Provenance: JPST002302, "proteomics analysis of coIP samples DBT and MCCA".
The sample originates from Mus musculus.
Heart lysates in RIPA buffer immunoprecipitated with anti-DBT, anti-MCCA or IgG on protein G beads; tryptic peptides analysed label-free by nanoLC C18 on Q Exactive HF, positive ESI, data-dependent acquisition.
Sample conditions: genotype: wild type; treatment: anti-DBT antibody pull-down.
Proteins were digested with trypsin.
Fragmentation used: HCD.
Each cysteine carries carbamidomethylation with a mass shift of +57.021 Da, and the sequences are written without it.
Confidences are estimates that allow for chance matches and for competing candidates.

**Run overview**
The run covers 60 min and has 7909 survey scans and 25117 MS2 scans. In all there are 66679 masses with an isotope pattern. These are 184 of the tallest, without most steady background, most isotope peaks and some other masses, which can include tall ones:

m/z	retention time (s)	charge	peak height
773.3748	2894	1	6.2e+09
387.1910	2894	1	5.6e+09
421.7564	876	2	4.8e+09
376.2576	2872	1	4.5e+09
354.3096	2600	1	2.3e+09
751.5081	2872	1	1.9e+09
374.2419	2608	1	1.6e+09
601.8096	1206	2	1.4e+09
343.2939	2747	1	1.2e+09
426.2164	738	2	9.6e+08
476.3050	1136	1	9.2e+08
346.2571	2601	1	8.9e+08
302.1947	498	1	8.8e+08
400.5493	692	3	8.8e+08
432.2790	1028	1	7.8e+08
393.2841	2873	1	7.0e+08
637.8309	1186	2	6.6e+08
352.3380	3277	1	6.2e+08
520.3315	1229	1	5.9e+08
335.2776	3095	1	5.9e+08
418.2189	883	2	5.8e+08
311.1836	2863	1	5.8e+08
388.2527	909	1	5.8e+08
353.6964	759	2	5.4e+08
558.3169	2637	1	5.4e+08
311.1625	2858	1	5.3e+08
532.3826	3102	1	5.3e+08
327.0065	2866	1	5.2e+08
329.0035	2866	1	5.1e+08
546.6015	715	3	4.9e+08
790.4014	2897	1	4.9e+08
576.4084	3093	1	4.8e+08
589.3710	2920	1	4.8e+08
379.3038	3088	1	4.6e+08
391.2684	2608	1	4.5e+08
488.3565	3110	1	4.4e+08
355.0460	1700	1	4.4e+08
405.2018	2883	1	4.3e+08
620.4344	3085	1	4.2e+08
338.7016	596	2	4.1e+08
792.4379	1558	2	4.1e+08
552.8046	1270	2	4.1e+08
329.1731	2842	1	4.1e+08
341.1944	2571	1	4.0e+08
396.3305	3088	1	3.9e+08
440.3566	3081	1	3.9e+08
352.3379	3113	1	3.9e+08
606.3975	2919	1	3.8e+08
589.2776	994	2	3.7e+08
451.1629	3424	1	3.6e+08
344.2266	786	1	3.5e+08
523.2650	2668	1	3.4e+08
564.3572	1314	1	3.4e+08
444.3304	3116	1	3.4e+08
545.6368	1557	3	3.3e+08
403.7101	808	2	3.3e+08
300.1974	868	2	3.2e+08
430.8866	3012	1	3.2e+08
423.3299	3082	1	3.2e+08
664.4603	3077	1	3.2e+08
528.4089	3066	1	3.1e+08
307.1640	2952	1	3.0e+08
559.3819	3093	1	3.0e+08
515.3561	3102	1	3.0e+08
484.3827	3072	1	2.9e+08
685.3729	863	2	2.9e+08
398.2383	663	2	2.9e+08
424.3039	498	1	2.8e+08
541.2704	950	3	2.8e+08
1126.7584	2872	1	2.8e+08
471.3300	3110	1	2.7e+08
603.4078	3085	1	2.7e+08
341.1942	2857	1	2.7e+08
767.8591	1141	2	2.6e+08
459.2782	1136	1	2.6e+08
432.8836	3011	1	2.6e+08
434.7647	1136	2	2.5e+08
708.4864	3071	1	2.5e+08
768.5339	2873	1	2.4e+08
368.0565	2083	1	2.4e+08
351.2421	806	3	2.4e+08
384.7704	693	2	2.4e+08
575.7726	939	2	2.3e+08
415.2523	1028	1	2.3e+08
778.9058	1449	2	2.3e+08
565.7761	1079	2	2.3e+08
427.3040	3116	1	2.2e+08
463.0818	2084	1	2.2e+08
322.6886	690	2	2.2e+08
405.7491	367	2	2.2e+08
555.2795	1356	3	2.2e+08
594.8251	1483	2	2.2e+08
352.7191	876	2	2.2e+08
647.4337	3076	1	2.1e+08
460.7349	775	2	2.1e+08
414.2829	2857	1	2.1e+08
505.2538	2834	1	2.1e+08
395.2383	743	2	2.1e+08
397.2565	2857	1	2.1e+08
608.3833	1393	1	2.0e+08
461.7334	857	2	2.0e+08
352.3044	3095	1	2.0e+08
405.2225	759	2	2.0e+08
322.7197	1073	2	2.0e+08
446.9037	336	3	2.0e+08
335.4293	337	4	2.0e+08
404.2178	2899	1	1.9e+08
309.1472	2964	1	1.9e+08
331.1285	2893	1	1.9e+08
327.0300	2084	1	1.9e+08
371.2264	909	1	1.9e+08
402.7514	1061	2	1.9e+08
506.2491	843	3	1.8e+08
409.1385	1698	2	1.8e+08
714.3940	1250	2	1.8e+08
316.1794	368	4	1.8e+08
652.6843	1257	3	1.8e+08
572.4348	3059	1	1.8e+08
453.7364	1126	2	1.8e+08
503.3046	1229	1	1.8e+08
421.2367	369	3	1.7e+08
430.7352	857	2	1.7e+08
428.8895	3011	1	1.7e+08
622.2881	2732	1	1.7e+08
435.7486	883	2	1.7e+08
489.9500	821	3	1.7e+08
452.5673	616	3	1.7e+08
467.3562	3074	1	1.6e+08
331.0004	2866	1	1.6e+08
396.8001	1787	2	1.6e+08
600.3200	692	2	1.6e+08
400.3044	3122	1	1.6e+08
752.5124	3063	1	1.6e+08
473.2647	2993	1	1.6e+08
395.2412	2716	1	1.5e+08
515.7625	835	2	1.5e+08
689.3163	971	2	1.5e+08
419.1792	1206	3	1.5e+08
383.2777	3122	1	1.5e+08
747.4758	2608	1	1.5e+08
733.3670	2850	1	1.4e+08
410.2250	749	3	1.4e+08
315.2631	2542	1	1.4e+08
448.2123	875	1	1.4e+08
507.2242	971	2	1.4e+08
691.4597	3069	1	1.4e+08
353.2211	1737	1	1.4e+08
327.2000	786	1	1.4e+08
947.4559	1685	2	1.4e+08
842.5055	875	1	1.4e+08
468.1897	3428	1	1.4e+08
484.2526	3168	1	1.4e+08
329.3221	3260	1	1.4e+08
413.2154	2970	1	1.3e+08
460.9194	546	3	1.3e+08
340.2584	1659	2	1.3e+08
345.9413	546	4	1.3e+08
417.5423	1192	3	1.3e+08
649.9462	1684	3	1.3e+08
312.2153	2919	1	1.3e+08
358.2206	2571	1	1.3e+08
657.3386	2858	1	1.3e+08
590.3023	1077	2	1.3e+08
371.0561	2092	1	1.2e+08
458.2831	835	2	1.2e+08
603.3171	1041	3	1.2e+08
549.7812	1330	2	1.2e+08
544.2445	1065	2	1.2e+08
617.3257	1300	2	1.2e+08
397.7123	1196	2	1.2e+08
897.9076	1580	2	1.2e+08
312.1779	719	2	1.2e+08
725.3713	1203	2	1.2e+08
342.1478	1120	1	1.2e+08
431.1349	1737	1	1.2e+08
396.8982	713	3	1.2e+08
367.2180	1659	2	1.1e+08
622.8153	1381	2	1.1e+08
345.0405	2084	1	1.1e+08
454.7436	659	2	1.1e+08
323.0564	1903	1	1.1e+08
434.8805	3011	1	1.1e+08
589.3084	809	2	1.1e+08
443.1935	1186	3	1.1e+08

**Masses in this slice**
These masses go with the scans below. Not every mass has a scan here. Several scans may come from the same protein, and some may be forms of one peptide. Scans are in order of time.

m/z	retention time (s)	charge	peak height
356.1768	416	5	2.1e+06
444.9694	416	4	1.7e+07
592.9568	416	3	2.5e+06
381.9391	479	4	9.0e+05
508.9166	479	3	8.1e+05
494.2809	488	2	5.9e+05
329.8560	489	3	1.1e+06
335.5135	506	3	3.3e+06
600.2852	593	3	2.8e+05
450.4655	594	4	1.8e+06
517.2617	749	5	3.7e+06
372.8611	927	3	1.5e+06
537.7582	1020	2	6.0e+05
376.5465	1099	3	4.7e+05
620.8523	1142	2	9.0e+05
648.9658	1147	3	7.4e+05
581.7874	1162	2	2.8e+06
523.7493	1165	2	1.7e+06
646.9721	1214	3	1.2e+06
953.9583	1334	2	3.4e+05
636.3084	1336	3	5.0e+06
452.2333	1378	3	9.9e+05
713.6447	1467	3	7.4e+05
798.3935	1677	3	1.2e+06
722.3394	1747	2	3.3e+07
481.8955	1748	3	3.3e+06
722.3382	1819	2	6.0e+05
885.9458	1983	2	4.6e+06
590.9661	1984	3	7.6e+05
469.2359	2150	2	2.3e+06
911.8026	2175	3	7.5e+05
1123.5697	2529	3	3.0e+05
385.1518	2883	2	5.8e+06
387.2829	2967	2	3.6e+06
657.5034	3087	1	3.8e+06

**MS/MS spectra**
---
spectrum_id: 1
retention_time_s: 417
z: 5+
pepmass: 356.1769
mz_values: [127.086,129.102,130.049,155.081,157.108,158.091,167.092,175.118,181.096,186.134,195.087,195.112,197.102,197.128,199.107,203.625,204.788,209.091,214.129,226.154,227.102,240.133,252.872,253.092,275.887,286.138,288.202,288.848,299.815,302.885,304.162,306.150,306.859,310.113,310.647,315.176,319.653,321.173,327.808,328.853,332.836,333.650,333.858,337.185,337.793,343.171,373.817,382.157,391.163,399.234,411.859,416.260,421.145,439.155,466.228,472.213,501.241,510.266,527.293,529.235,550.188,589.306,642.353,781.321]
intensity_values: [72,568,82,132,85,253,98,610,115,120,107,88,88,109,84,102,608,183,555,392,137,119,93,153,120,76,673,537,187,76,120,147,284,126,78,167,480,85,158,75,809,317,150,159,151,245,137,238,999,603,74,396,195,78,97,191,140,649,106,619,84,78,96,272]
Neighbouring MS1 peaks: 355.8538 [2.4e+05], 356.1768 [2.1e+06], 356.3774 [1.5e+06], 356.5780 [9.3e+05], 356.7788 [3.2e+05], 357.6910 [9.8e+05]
Putative peptide: RGEEGHDPKEPEQLR (0.99)
Annotation:
157.108: y1-H2O
158.091: y1-NH3
167.092: internal-GH-CO
175.118: y1
186.134: a2
195.087: internal-GH
197.102: b2-NH3
199.107: internal-EP-CO
209.091: internal-EP-H2O
214.129: b2
226.154: internal-PK
227.102: internal-EP
253.092: internal-HD
288.202: y2
310.113: internal-GHD
315.176: a3
333.650: b6^2
343.171: b3
382.157: b7-H2O^2
391.163: b7^2
399.234: y3-NH3
416.260: y3
439.155: internal-EGHD
472.213: b4
501.241: a5
527.293: y4-H2O
529.235: b5
642.353: y5
781.321: b7

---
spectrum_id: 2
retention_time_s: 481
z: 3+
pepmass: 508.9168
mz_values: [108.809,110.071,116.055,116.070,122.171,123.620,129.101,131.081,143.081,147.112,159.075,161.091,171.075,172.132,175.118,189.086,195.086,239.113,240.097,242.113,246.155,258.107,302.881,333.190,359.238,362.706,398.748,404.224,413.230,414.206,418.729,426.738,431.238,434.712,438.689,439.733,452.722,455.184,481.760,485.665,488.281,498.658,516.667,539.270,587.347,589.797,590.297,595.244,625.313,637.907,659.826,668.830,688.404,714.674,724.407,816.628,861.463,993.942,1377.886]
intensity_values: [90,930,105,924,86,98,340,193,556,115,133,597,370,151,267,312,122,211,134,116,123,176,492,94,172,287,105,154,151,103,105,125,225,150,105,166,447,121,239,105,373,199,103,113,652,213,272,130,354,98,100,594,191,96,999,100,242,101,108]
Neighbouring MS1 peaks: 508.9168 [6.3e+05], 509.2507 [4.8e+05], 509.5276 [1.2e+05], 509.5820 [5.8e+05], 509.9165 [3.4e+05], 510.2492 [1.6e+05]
Putative peptide: STSATDTHHVELAR (0.99)
Annotation:
110.071: imm. H
131.081: internal-SA-CO
159.075: internal-SA
161.091: a2
171.075: b2-H2O
175.118: y1
189.086: b2
239.113: internal-TH
246.155: y2
258.107: b3-H2O
359.238: y3
362.706: y6^2
431.238: y7^2
455.184: internal-TDTH
481.760: y8^2
488.281: y4
539.270: y9^2
587.347: y5
589.797: y10^2
590.297: y10^2 M+1
625.313: y11^2
659.826: y12-H2O^2
668.830: y12^2
724.407: y6
861.463: y7

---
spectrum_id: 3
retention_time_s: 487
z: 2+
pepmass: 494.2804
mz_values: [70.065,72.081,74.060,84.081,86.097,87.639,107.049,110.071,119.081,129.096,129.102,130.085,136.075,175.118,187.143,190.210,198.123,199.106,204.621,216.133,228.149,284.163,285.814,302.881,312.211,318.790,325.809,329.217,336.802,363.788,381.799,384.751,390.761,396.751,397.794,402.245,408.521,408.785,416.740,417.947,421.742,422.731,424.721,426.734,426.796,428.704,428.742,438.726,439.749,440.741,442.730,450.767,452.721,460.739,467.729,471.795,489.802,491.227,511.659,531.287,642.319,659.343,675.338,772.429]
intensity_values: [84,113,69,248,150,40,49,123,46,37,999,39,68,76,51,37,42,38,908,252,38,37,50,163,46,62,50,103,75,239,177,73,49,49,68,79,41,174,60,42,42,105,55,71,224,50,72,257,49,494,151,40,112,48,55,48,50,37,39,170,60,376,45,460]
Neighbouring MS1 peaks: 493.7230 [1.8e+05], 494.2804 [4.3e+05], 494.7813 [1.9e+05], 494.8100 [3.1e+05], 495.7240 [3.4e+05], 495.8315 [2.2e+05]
Putative peptide: SKLQELNR (0.90)
Annotation:
84.081: imm. K-NH3
86.097: imm. L/I
175.118: y1
198.123: b2-H2O
199.106: b2-NH3
216.133: b2
329.217: b3
402.245: y3
450.767: y7^2
531.287: y4
642.319: y5-NH3
659.343: y5
772.429: y6

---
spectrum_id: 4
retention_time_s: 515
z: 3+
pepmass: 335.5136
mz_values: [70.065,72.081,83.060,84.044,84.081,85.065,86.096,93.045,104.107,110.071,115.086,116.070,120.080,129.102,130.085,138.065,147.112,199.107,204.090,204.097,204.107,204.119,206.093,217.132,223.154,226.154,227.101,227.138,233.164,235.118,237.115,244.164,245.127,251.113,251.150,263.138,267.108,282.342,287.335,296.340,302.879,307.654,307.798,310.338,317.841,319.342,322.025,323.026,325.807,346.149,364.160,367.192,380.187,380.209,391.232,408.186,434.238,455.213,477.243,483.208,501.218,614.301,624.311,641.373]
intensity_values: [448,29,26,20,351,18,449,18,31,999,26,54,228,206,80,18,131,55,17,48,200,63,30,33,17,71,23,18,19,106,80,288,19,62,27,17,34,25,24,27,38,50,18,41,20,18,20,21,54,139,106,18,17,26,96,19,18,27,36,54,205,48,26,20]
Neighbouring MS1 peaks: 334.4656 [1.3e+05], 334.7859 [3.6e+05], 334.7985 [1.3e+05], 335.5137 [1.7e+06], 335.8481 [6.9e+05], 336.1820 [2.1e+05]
Putative peptide: HPEHIFPK (0.99)
Annotation:
70.065: imm. P
84.044: imm. E-H2O
84.081: imm. K-NH3
86.096: imm. L/I
110.071: imm. H
120.080: imm. F
129.102: y1-H2O
130.085: y1-NH3
147.112: y1
199.107: internal-PE-CO
217.132: internal-FP-CO
223.154: internal-HI-CO
226.154: y2-H2O
227.101: internal-PE
227.138: y2-NH3
235.118: b2
244.164: y2
245.127: internal-FP
251.113: b4^2
251.150: internal-HI
267.108: internal-EH
307.654: b5^2
346.149: b3-H2O
364.160: b3
391.232: y3
434.238: y7^2
477.243: internal-PEHI
483.208: b4-H2O
501.218: b4
614.301: b5
624.311: internal-PEHIF
641.373: y5

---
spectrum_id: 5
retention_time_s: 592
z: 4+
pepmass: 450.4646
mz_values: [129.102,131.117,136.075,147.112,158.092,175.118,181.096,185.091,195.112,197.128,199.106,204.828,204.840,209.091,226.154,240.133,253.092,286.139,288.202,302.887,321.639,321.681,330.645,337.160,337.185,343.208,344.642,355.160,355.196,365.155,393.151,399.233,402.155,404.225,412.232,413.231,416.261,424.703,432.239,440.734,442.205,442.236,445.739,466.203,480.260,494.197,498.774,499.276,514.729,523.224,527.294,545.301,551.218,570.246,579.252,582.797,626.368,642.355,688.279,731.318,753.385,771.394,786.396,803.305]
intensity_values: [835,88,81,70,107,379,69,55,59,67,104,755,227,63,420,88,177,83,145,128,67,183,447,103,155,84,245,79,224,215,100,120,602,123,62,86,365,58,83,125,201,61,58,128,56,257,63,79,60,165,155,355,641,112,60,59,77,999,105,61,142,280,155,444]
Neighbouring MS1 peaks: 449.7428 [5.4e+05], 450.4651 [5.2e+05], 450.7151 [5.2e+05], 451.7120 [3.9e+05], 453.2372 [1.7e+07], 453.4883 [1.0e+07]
Compared with scan 1, the neutral mass is about 21.98 Da heavier. Recurring here: that scan's y1, y2, y3 and y5. Moved by the same mass, divided by the ion's charge: that scan's b3 to 365.155, b4 to 494.197, b5 to 551.218, b6^2 to 344.642, b7 to 803.305.
Putative peptide: RGEEGHDPKEPEQLR with a sodium ion in place of a proton (+21.982 Da) (unlocalised) (0.90)
Annotation:
158.092: y1-NH3
175.118: y1
226.154: internal-PK
253.092: internal-HD
288.202: y2
321.681: y5^2
337.160: a3
337.185: internal-PKE-H2O
344.642: b6^2
355.160: internal-PEQ
355.196: internal-PKE
365.155: b3
393.151: b7-H2O^2
399.233: y3-NH3
402.155: b7^2
416.261: y3
466.203: a4
494.197: b4
498.774: y8^2
499.276: y8^2 M+1
514.729: b9^2
523.224: a5
527.294: y4-H2O
545.301: y4
551.218: b5
570.246: b10-H2O^2
579.252: b10^2
642.355: y5
688.279: b6
753.385: y6-H2O
771.394: y6
803.305: b7

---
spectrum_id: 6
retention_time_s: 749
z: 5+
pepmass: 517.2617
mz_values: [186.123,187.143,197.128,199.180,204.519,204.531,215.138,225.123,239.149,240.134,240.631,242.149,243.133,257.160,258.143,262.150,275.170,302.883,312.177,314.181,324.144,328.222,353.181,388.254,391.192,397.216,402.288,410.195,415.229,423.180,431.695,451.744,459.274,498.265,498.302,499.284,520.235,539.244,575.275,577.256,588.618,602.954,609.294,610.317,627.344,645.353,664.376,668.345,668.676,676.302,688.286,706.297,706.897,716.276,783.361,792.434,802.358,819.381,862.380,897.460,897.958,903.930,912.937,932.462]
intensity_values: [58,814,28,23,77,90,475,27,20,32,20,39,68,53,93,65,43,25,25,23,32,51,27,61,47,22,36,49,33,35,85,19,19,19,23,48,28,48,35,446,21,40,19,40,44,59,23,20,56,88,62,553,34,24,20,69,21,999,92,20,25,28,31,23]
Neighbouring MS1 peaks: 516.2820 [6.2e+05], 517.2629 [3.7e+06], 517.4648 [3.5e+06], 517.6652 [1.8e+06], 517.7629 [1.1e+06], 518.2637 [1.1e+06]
Putative peptide: GKQTM[Oxidation]QVDEHARPQTTLEQLQK (0.90)
Annotation:
186.123: b2
257.160: y2-H2O
258.143: y2-NH3
275.170: y2
314.181: b3
388.254: y3
397.216: b4-H2O
415.229: b4
498.265: b5-CH4SO
498.302: y4-H2O
499.284: y4-NH3
575.275: b15^3
577.256: b10-NH3^2
627.344: y5-H2O
645.353: y5
706.897: y12^2
897.460: y15^2
897.958: y15^2 M+1
903.930: b16-H2O^2
912.937: b16^2
Likely interfering peptide: TLLEGEESR (2+), giving b2 215.138, y2 262.150, b3 328.222, y3 391.192, y4 520.235, y6 706.297, y7 819.381, y8 932.462

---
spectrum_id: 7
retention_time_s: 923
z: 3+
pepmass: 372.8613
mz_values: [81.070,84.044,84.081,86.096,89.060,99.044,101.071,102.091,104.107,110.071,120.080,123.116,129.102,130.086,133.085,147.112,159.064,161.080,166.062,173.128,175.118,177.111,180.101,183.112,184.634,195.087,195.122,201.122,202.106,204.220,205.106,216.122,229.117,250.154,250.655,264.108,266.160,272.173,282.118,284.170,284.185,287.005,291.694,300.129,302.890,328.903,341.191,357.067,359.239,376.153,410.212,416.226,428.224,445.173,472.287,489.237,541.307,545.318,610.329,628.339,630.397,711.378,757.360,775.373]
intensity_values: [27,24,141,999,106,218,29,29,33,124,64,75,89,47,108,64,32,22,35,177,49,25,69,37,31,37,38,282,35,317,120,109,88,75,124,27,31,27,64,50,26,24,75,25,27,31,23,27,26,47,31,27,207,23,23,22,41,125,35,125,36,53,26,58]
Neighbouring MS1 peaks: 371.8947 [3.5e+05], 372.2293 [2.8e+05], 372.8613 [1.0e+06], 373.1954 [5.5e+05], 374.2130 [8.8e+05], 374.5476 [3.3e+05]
Putative peptide: IDLM[Oxidation]SISGHK (0.99)
Annotation:
84.081: imm. K-NH3
86.096: imm. L/I
110.071: imm. H
129.102: y1-H2O
130.086: y1-NH3
147.112: y1
195.087: internal-GH
201.122: a2
229.117: b2
264.108: internal-SGH-H2O
266.160: y2-H2O
282.118: internal-SGH
284.170: y2
341.191: y3
376.153: internal-DLM[Oxidation]
410.212: y4-H2O
428.224: y4
489.237: b4
541.307: y5
610.329: y6-H2O
628.339: y6
711.378: y7-CH4SO
757.360: y7-H2O
775.373: y7

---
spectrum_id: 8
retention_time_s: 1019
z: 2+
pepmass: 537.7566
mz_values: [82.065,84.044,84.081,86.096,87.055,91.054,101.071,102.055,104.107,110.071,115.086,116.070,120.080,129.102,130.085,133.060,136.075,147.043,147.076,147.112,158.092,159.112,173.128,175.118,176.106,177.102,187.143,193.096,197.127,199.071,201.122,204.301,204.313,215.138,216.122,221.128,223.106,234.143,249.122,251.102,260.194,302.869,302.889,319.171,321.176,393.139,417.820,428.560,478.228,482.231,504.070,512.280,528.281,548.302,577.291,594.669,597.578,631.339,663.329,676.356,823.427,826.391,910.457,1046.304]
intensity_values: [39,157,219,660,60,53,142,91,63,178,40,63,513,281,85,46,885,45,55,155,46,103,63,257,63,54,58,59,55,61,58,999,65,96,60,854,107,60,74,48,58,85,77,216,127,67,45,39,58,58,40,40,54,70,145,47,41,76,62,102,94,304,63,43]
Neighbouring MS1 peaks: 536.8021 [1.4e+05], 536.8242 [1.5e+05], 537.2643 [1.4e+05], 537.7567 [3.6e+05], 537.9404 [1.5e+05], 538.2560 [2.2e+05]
Putative peptide: TFYDNLSSK (0.99)
Annotation:
84.081: imm. K-NH3
86.096: imm. L/I
87.055: imm. N
120.080: imm. F
129.102: y1-H2O
130.085: y1-NH3
136.075: imm. Y
147.112: y1
173.128: internal-LS-CO
201.122: internal-LS
221.128: a2
234.143: y2
249.122: b2
321.176: y3
393.139: internal-YDN
478.228: y8-H2O^2
548.302: y5
663.329: y6
826.391: y7

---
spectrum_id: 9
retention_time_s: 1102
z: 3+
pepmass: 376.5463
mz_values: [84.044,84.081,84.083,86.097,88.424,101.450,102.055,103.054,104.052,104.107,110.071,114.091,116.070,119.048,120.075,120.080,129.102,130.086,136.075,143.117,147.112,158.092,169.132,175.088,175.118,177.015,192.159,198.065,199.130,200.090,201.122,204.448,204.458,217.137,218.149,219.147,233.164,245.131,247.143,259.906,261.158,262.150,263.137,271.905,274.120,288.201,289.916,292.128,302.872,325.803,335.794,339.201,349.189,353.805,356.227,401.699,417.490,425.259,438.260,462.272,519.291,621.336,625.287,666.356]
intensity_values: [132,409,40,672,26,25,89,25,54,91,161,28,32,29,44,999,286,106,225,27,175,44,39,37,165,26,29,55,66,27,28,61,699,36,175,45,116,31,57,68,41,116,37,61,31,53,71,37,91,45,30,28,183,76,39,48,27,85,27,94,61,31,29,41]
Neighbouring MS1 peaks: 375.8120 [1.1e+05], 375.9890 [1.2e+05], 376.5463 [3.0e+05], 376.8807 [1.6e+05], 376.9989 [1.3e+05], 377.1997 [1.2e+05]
Putative peptide: KVQYFIMAK (0.99)
Annotation:
84.044: imm. Q-NH3
84.081: imm. K-NH3
86.097: imm. L/I
104.052: imm. M
120.080: imm. F
129.102: y1-H2O
130.086: y1-NH3
136.075: imm. Y
147.112: y1
201.122: y2-NH3
217.137: internal-IM-CO
218.149: y2
233.164: internal-FI-CO
245.131: internal-IM
261.158: internal-FI
292.128: internal-QY
339.201: b3-NH3
349.189: y3
356.227: b3
462.272: y4
519.291: b4
666.356: b5

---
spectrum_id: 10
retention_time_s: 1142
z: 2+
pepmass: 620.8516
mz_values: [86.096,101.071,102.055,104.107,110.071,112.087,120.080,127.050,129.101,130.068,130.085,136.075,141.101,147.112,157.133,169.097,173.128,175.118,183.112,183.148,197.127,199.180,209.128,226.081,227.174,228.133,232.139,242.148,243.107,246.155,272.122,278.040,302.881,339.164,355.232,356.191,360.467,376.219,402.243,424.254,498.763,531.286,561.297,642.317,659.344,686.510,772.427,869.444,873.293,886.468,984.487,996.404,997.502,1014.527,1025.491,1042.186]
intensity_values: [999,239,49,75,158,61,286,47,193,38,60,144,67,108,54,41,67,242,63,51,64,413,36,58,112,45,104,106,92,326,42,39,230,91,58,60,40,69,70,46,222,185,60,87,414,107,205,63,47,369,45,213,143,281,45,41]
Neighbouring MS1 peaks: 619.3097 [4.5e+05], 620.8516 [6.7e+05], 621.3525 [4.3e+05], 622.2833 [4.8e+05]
Putative peptide: LLQNIQENIR (0.99)
Annotation:
86.096: imm. L/I
101.071: imm. Q
102.055: imm. E
112.087: imm. R-NH3
175.118: y1
199.180: a2
227.174: b2
228.133: internal-NI
242.148: internal-LQ
243.107: internal-QN
355.232: b3
356.191: internal-LQN
402.243: y3
498.763: y8-H2O^2
531.286: y4
642.317: y5-NH3
659.344: y5
772.427: y6
869.444: y7-NH3
886.468: y7
997.502: y8-NH3
1014.527: y8

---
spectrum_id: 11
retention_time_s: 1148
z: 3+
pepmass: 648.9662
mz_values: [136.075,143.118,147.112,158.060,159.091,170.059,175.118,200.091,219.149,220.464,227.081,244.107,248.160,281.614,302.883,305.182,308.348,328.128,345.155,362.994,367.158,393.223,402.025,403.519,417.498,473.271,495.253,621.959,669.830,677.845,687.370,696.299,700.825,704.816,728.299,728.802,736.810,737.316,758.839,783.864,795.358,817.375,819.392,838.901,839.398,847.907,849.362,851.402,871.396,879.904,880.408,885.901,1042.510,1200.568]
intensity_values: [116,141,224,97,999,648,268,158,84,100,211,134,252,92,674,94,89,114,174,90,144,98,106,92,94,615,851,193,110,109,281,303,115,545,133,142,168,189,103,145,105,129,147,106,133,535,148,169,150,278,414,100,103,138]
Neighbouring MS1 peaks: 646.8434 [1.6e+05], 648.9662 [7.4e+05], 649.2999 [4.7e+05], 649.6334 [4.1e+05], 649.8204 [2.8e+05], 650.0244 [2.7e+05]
Putative peptide: WGTLTDCVVM[Oxidation]RDPQTK + a sodium ion in place of a proton (+21.982 Da) (site open) (0.40)
Annotation:
147.112: y1
159.091: imm. W
244.107: b2
248.160: y2
345.155: b3
473.271: y4
696.299: b6
728.299: b12-NH3^2
728.802: b12-NH3^2 M+1
736.810: b12^2
737.316: b12^2 M+1
819.392: y14-CH4SO^2
847.907: y15-CH4SO^2
849.362: b14^2
851.402: y14^2
871.396: y15-NH3^2
879.904: y15^2
880.408: y15^2 M+1

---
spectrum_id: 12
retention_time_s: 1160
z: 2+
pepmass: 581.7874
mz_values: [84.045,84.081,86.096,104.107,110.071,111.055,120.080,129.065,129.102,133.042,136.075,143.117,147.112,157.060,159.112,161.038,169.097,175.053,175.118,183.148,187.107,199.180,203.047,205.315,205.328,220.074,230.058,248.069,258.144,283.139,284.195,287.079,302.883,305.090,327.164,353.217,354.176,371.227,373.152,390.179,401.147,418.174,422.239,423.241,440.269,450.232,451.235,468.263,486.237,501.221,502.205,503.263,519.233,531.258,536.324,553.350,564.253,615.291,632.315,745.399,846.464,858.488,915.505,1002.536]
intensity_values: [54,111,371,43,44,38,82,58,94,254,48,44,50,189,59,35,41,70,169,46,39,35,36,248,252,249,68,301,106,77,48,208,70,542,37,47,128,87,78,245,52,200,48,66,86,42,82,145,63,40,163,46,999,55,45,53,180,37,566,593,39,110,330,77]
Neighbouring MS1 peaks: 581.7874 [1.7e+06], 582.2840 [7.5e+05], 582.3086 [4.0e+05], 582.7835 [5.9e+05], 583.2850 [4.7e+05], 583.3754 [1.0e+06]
Putative peptide: unassigned

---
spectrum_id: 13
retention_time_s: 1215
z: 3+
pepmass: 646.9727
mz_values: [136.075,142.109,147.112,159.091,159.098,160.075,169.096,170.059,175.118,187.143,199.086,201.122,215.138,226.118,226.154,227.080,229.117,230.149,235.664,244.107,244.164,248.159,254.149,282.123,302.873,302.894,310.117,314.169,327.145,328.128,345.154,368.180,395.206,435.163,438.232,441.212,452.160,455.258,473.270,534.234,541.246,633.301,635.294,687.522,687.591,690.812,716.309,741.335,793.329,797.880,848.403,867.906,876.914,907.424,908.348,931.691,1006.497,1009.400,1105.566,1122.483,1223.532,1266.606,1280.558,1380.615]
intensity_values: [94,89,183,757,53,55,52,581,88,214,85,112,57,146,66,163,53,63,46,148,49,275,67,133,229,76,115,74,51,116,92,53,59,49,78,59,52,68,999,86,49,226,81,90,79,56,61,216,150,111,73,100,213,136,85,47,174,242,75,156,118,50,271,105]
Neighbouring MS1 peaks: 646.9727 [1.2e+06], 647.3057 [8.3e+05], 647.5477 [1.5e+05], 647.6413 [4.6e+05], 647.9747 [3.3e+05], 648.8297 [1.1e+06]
Putative peptide: WGTLTDCVVM[Dioxidation]RDPQTK (0.85)
Annotation:
147.112: y1
159.091: imm. W
187.143: internal-TL-CO
215.138: internal-TL
226.118: internal-PQ
230.149: y2-H2O
244.107: b2
248.159: y2
327.145: b3-H2O
345.154: b3
435.163: internal-M[Dioxidation]RD
455.258: y4-H2O
473.270: y4
534.234: internal-VM[Dioxidation]RD
633.301: y10^2
690.812: y11^2
741.335: y12^2
797.880: y13^2
848.403: y14^2
867.906: y15-H2O^2
876.914: y15^2
907.424: y7
1006.497: y8
1105.566: y9
1380.615: y11

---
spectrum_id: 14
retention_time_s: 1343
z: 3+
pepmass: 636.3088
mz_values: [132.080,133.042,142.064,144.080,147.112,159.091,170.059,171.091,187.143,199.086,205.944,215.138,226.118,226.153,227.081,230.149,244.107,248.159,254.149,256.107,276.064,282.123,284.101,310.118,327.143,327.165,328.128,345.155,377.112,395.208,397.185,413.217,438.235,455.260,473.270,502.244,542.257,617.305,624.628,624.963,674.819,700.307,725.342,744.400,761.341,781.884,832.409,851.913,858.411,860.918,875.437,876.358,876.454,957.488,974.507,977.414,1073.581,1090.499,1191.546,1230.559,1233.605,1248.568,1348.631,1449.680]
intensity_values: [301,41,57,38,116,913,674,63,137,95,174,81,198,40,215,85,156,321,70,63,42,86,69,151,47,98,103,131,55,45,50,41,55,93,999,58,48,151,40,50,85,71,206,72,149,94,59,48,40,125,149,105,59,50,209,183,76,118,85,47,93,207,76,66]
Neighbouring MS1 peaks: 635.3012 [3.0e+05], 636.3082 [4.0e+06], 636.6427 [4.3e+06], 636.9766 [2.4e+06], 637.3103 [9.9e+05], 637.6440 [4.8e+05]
Relative to scan 13, this peptide measures about 31.99 Da lighter. The peaks in common include scan 13's b2, b3, y1, y2 and y4. Shifted by that mass, divided by the ion's charge: scan 13's y7 to 875.437, y8 to 974.507, y9 to 1073.581, y10^2 to 617.305, y11 to 1348.631.
Putative peptide: WGTLTDCVVMRDPQTK (0.99)
Annotation:
133.042: imm. C(cam)
147.112: y1
159.091: imm. W
187.143: internal-TL-CO
215.138: internal-TL
226.118: internal-PQ
230.149: y2-H2O
244.107: b2
248.159: y2
276.064: internal-DC
327.143: b3-H2O
327.165: internal-PQT
345.155: b3
377.112: internal-TDC
455.260: y4-H2O
473.270: y4
502.244: internal-VMRD
617.305: y10^2
674.819: y11^2
725.342: y12^2
744.400: y6
781.884: y13^2
832.409: y14^2
851.913: y15-H2O^2
858.411: y7-NH3
860.918: y15^2
875.437: y7
957.488: y8-NH3
974.507: y8
1073.581: y9
1233.605: y10
1348.631: y11
1449.680: y12

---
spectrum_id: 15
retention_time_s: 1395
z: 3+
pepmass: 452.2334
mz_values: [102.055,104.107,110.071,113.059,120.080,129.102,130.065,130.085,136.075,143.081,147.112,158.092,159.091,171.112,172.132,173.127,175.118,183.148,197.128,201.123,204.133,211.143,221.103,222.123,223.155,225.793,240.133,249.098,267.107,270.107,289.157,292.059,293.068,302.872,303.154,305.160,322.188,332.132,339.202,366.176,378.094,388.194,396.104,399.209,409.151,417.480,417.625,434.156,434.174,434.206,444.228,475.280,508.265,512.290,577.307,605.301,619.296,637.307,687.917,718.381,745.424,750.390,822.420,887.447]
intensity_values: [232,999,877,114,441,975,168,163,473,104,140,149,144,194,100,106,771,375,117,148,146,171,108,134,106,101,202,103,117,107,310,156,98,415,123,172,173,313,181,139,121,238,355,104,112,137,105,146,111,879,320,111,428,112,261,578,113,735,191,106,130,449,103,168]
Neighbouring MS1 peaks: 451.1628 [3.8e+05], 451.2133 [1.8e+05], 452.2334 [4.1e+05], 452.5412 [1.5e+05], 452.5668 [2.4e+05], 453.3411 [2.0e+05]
Putative peptide: [Gln->pyro-Glu]-QKVEHIEWFR (0.99)
Annotation:
102.055: imm. E
110.071: imm. H
120.080: imm. F
158.092: y1-NH3
159.091: imm. W
175.118: y1
222.123: b2-H2O
240.133: b2
303.154: b5^2
305.160: y2-NH3
322.188: y2
339.202: b3
366.176: internal-VEH
444.228: y6^2
508.265: y3
577.307: a5
605.301: b5
619.296: y4-H2O
637.307: y4
718.381: b6
750.390: y5
887.447: y6

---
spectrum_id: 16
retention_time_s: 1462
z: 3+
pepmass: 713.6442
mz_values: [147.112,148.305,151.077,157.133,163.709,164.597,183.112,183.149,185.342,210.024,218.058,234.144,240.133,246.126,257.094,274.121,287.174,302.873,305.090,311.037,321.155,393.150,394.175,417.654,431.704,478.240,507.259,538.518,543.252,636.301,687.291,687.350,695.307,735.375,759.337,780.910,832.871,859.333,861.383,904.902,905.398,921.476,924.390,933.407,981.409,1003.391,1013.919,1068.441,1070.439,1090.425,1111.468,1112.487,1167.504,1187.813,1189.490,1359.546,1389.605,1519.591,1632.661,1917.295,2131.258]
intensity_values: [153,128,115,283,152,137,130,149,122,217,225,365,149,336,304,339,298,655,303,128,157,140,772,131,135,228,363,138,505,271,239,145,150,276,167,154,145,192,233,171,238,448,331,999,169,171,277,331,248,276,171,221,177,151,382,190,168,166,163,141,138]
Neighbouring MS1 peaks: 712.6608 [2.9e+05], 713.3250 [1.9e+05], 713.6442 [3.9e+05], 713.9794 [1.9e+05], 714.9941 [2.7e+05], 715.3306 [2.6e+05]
Putative peptide: no peptide assigned

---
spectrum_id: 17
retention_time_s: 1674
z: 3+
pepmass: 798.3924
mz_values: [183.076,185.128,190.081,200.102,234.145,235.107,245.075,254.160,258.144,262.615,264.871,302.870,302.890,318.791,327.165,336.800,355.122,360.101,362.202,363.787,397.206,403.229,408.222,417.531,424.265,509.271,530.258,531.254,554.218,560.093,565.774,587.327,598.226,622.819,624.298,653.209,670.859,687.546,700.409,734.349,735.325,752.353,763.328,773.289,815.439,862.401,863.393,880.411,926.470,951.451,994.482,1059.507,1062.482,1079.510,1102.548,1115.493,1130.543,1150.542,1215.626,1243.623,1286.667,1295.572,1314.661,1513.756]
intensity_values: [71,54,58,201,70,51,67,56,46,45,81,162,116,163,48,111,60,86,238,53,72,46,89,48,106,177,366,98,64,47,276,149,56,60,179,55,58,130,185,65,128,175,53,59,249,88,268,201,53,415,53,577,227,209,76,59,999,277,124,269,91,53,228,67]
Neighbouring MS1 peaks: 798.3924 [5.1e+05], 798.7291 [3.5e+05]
Putative peptide: RPAVYIDEDALAQAQQDFSQK (0.99)
Annotation:
185.128: internal-AL
200.102: internal-AQ
235.107: internal-FS
245.075: internal-DE
254.160: b2
258.144: y2-NH3
360.101: internal-DED
362.202: y3
408.222: b7^2
424.265: b4
509.271: y4
530.258: b9^2
531.254: y9-H2O^2
565.774: b10^2
587.327: b5
624.298: y5
700.409: b6
734.349: y6-H2O
735.325: y6-NH3
752.353: y6
815.439: b7
862.401: y7-H2O
863.393: y7-NH3
880.411: y7
926.470: b8-H2O
951.451: y8
1059.507: b9
1062.482: y9-NH3
1079.510: y9
1102.548: a10
1130.543: b10
1150.542: y10
1215.626: a11
1243.623: b11
1286.667: a12
1314.661: b12
1513.756: b14

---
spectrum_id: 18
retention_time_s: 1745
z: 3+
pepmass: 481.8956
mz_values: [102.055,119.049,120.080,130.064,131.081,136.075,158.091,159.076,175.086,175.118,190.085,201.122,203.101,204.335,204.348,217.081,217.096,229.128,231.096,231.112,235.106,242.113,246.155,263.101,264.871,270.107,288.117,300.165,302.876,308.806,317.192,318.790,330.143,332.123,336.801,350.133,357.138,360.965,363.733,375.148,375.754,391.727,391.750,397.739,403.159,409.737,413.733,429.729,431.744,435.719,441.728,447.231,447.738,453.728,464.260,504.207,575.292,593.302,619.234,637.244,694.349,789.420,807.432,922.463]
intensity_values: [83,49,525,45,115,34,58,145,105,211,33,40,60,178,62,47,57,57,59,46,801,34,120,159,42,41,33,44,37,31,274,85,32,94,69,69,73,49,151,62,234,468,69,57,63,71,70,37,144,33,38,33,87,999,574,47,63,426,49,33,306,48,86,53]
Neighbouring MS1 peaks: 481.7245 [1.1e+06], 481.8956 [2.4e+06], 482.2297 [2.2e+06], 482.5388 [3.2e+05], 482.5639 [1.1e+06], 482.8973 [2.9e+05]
Putative peptide: DFSATDLTEFAAR (0.99)
Annotation:
102.055: imm. E
120.080: imm. F
131.081: internal-SA-CO
158.091: y1-NH3
159.076: internal-SA
175.118: y1
203.101: internal-TE-CO
217.081: internal-TD
229.128: y2-NH3
231.096: internal-TE
235.106: a2
246.155: y2
263.101: b2
270.107: internal-ATD-H2O
288.117: internal-ATD
300.165: y3-NH3
317.192: y3
332.123: b3-H2O
350.133: b3
375.148: internal-SATD
403.159: b4-H2O
447.231: y4-NH3
464.260: y4
504.207: b5-H2O
575.292: y5-H2O
593.302: y5
619.234: b6-H2O
637.244: b6
694.349: y6
789.420: y7-H2O
807.432: y7
922.463: y8

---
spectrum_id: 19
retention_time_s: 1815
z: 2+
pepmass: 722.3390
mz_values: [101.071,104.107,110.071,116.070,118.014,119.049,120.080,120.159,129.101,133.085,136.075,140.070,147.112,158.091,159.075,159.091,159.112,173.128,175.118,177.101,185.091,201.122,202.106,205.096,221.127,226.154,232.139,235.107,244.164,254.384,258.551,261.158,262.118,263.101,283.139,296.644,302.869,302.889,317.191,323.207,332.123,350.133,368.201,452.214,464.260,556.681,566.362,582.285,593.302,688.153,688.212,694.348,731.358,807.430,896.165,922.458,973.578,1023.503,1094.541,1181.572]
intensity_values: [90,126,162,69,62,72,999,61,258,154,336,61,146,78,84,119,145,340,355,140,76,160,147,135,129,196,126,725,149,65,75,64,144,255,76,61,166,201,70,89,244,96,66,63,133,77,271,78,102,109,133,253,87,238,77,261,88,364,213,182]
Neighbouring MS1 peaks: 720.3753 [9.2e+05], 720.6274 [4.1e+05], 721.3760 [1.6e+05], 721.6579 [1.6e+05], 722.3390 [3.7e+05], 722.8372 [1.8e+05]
The same neutral mass as scan 18, at another charge. The peaks in common include scan 18's b3, y1, y3, y4, y5, y6, y7 and y8.
Putative peptide: DFSATDLTEFAAR (0.99)
Annotation:
120.080: imm. F
158.091: y1-NH3
159.075: internal-SA
175.118: y1
235.107: a2
263.101: b2
317.191: y3
332.123: b3-H2O
350.133: b3
464.260: y4
582.285: y11-H2O^2
593.302: y5
694.348: y6
807.430: y7
922.458: y8
1023.503: y9
1094.541: y10
1181.572: y11

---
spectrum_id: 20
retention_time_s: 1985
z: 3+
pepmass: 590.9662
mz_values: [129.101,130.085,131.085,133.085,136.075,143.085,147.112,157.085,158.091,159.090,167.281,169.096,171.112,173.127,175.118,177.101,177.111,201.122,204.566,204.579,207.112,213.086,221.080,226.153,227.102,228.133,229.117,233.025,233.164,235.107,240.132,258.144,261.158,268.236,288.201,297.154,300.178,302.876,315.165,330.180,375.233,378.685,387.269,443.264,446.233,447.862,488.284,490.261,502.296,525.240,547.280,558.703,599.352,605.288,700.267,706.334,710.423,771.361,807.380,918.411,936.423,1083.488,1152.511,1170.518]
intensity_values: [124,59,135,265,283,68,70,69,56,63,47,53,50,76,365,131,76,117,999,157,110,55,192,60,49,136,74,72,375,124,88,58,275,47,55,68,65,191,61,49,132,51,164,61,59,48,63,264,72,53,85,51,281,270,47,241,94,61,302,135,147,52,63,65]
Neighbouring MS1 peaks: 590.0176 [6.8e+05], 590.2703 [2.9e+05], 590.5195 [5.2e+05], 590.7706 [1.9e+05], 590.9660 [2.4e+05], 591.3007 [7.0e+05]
Putative peptide: LFIGGLSFETTDDSLR (0.99)
Annotation:
158.091: y1-NH3
175.118: y1
228.133: internal-IGG
233.164: a2
240.132: internal-GLS-H2O
258.144: internal-GLS
261.158: b2
288.201: y2
315.165: internal-GGLS
375.233: y3
488.284: b5
490.261: y4
605.288: y5
706.334: y6
807.380: y7
918.411: y8-H2O
936.423: y8
1083.488: y9
1152.511: y10-H2O
1170.518: y10

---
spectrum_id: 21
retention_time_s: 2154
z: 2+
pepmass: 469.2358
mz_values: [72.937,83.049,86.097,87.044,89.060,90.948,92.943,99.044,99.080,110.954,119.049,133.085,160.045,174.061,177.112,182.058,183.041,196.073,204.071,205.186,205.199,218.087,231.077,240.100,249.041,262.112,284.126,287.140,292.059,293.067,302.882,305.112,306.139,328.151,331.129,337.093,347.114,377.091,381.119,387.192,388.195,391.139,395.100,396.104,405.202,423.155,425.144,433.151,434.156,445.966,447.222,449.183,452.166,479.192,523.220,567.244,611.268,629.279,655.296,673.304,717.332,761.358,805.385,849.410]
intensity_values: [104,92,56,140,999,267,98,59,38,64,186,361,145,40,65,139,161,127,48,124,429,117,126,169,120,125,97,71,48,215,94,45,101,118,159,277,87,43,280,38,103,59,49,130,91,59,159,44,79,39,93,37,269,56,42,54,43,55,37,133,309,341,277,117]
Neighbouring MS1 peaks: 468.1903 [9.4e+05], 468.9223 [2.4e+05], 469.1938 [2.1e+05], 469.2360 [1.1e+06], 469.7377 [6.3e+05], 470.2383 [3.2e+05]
Putative peptide: unknown

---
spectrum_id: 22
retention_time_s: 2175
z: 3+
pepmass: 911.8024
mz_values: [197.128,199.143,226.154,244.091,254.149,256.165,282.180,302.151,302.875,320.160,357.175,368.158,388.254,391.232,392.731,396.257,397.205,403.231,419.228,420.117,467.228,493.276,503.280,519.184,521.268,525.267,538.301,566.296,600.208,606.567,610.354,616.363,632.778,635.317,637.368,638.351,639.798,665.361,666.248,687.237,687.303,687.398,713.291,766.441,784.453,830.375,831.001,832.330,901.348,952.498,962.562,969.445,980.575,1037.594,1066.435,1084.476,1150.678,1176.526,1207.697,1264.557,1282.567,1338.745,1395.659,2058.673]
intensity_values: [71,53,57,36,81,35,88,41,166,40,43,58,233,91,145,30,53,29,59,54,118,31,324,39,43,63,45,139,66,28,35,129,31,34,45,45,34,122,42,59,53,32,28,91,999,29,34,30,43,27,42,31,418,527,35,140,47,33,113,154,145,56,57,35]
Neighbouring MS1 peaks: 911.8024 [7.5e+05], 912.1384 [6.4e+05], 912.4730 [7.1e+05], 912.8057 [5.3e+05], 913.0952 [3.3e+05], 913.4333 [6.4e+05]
Putative peptide: VVGYFVSGCDPTIMGIGPVPAIN[Deamidated]GALK (0.99)
Annotation:
197.128: internal-PV
199.143: b2
244.091: internal-N[Deamidated]GA
254.149: internal-GPV
256.165: b3
282.180: internal-PAI
302.151: internal-IMG
320.160: internal-VGY
357.175: internal-AIN[Deamidated]G
368.158: internal-GYF
388.254: y4
391.232: a4
392.731: y8^2
397.205: internal-PAIN[Deamidated]
419.228: b4
420.117: internal-SGCD
467.228: internal-VGYF
503.280: y5
525.267: internal-PAIN[Deamidated]GA
538.301: a5
566.296: b5
616.363: y6
637.368: a6
665.361: b6
687.398: y7
784.453: y8
969.445: b9
980.575: y10
1037.594: y11
1084.476: b10
1150.678: y12
1207.697: y13
1264.557: b12-H2O
1282.567: b12
1338.745: y14
1395.659: b13

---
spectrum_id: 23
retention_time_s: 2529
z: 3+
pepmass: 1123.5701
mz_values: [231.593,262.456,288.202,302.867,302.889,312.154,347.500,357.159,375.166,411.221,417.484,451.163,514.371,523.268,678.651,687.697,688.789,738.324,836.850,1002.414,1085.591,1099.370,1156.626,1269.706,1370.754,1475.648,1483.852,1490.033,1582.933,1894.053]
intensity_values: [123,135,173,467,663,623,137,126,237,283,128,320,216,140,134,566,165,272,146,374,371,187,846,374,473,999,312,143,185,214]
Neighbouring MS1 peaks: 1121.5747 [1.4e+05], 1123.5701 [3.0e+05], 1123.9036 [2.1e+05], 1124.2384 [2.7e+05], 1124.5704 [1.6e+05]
Putative peptide: ATM[Oxidation]ESHLDTPYNVPDVVITIANNDIDLIIR (0.90)
Annotation:
288.202: y2
312.154: internal-VPD
375.166: internal-PYN
411.221: internal-VPDV
514.371: y4
688.789: b12^2
738.324: b13^2
1002.414: b9
1085.591: y9
1156.626: y10
1269.706: y11
1370.754: y12
1475.648: b13
1483.852: y13
1894.053: y17

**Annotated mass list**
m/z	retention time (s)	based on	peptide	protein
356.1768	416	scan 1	RGEEGHDPKEPEQLR	Hnrnpa3
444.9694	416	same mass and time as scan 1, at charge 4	RGEEGHDPKEPEQLR	Hnrnpa3
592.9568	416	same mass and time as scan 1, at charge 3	RGEEGHDPKEPEQLR	Hnrnpa3
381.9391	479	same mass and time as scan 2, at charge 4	STSATDTHHVELAR	Bckdk
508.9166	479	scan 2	STSATDTHHVELAR	Bckdk
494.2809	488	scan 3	SKLQELNR	-
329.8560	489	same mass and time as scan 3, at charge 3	SKLQELNR	-
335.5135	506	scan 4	HPEHIFPK	Mrps9
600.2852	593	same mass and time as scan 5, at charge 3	RGEEGHDPKEPEQLR plus a sodium ion in place of a proton (+21.982 Da), site not determined	Hnrnpa3
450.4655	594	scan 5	RGEEGHDPKEPEQLR with a sodium ion in place of a proton (+21.982 Da) (unlocalised)	Hnrnpa3
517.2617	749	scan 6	GKQTM[Oxidation]QVDEHARPQTTLEQLQK	Acaa2
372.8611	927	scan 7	IDLM[Oxidation]SISGHK	Nfs1
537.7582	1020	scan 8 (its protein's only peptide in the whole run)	TFYDNLSSK	Nt5c1a (rests on one peptide)
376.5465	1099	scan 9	KVQYFIMAK	Epm2a
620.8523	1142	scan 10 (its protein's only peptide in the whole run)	LLQNIQENIR	Irgm1 (rests on one peptide)
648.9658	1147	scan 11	WGTLTDCVVM[Oxidation]RDPQTK + a sodium ion in place of a proton (+21.982 Da) (site open) (only a guess)	Hnrnpa3, if the peptide is right
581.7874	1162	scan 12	unassigned	-
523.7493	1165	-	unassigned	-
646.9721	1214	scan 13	WGTLTDCVVM[Dioxidation]RDPQTK	Hnrnpa3
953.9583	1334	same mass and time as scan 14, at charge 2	WGTLTDCVVMRDPQTK	Hnrnpa3
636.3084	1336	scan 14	WGTLTDCVVMRDPQTK	Hnrnpa3
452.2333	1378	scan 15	[Gln->pyro-Glu]-QKVEHIEWFR	Mrps31
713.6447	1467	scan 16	unassigned	-
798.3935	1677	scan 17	RPAVYIDEDALAQAQQDFSQK	Epm2a
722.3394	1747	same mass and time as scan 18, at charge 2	DFSATDLTEFAAR	Acaa2
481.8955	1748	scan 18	DFSATDLTEFAAR	Acaa2
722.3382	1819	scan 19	DFSATDLTEFAAR	Acaa2
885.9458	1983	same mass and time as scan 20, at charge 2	LFIGGLSFETTDDSLR	Hnrnpa3
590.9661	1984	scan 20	LFIGGLSFETTDDSLR	Hnrnpa3
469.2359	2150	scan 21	unassigned	-
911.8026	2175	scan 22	VVGYFVSGCDPTIMGIGPVPAIN[Deamidated]GALK	Acaa2
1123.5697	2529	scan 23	ATM[Oxidation]ESHLDTPYNVPDVVITIANNDIDLIIR	Bckdk
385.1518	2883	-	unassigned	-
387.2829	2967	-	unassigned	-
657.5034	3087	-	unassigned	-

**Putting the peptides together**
- Scans 1, 5, 13, 14 and 20: 3 peptides of Heterogeneous nuclear ribonucleoprotein A3 (Hnrnpa3, Q8BG05). These scans cover residues 21-35, 37-52 and 58-73 of its 379 residues. Scan 11 may belong here too.
- Scans 2 and 23: 2 peptides of Branched-chain alpha-ketoacid dehydrogenase kinase (Bckdk, O55028). These scans cover residues 31-44 and 283-312 of its 412 residues.
- Scans 6, 18, 19 and 22: 3 peptides of 3-ketoacyl-CoA thiolase, mitochondrial (Acaa2, Q8BWT1). These scans cover residues 26-38, 213-234 and 279-305 of its 397 residues.
- Scans 9 and 17: 2 peptides of Laforin (Epm2a, Q9WUA5). These scans cover residues 290-319 of its 330 residues.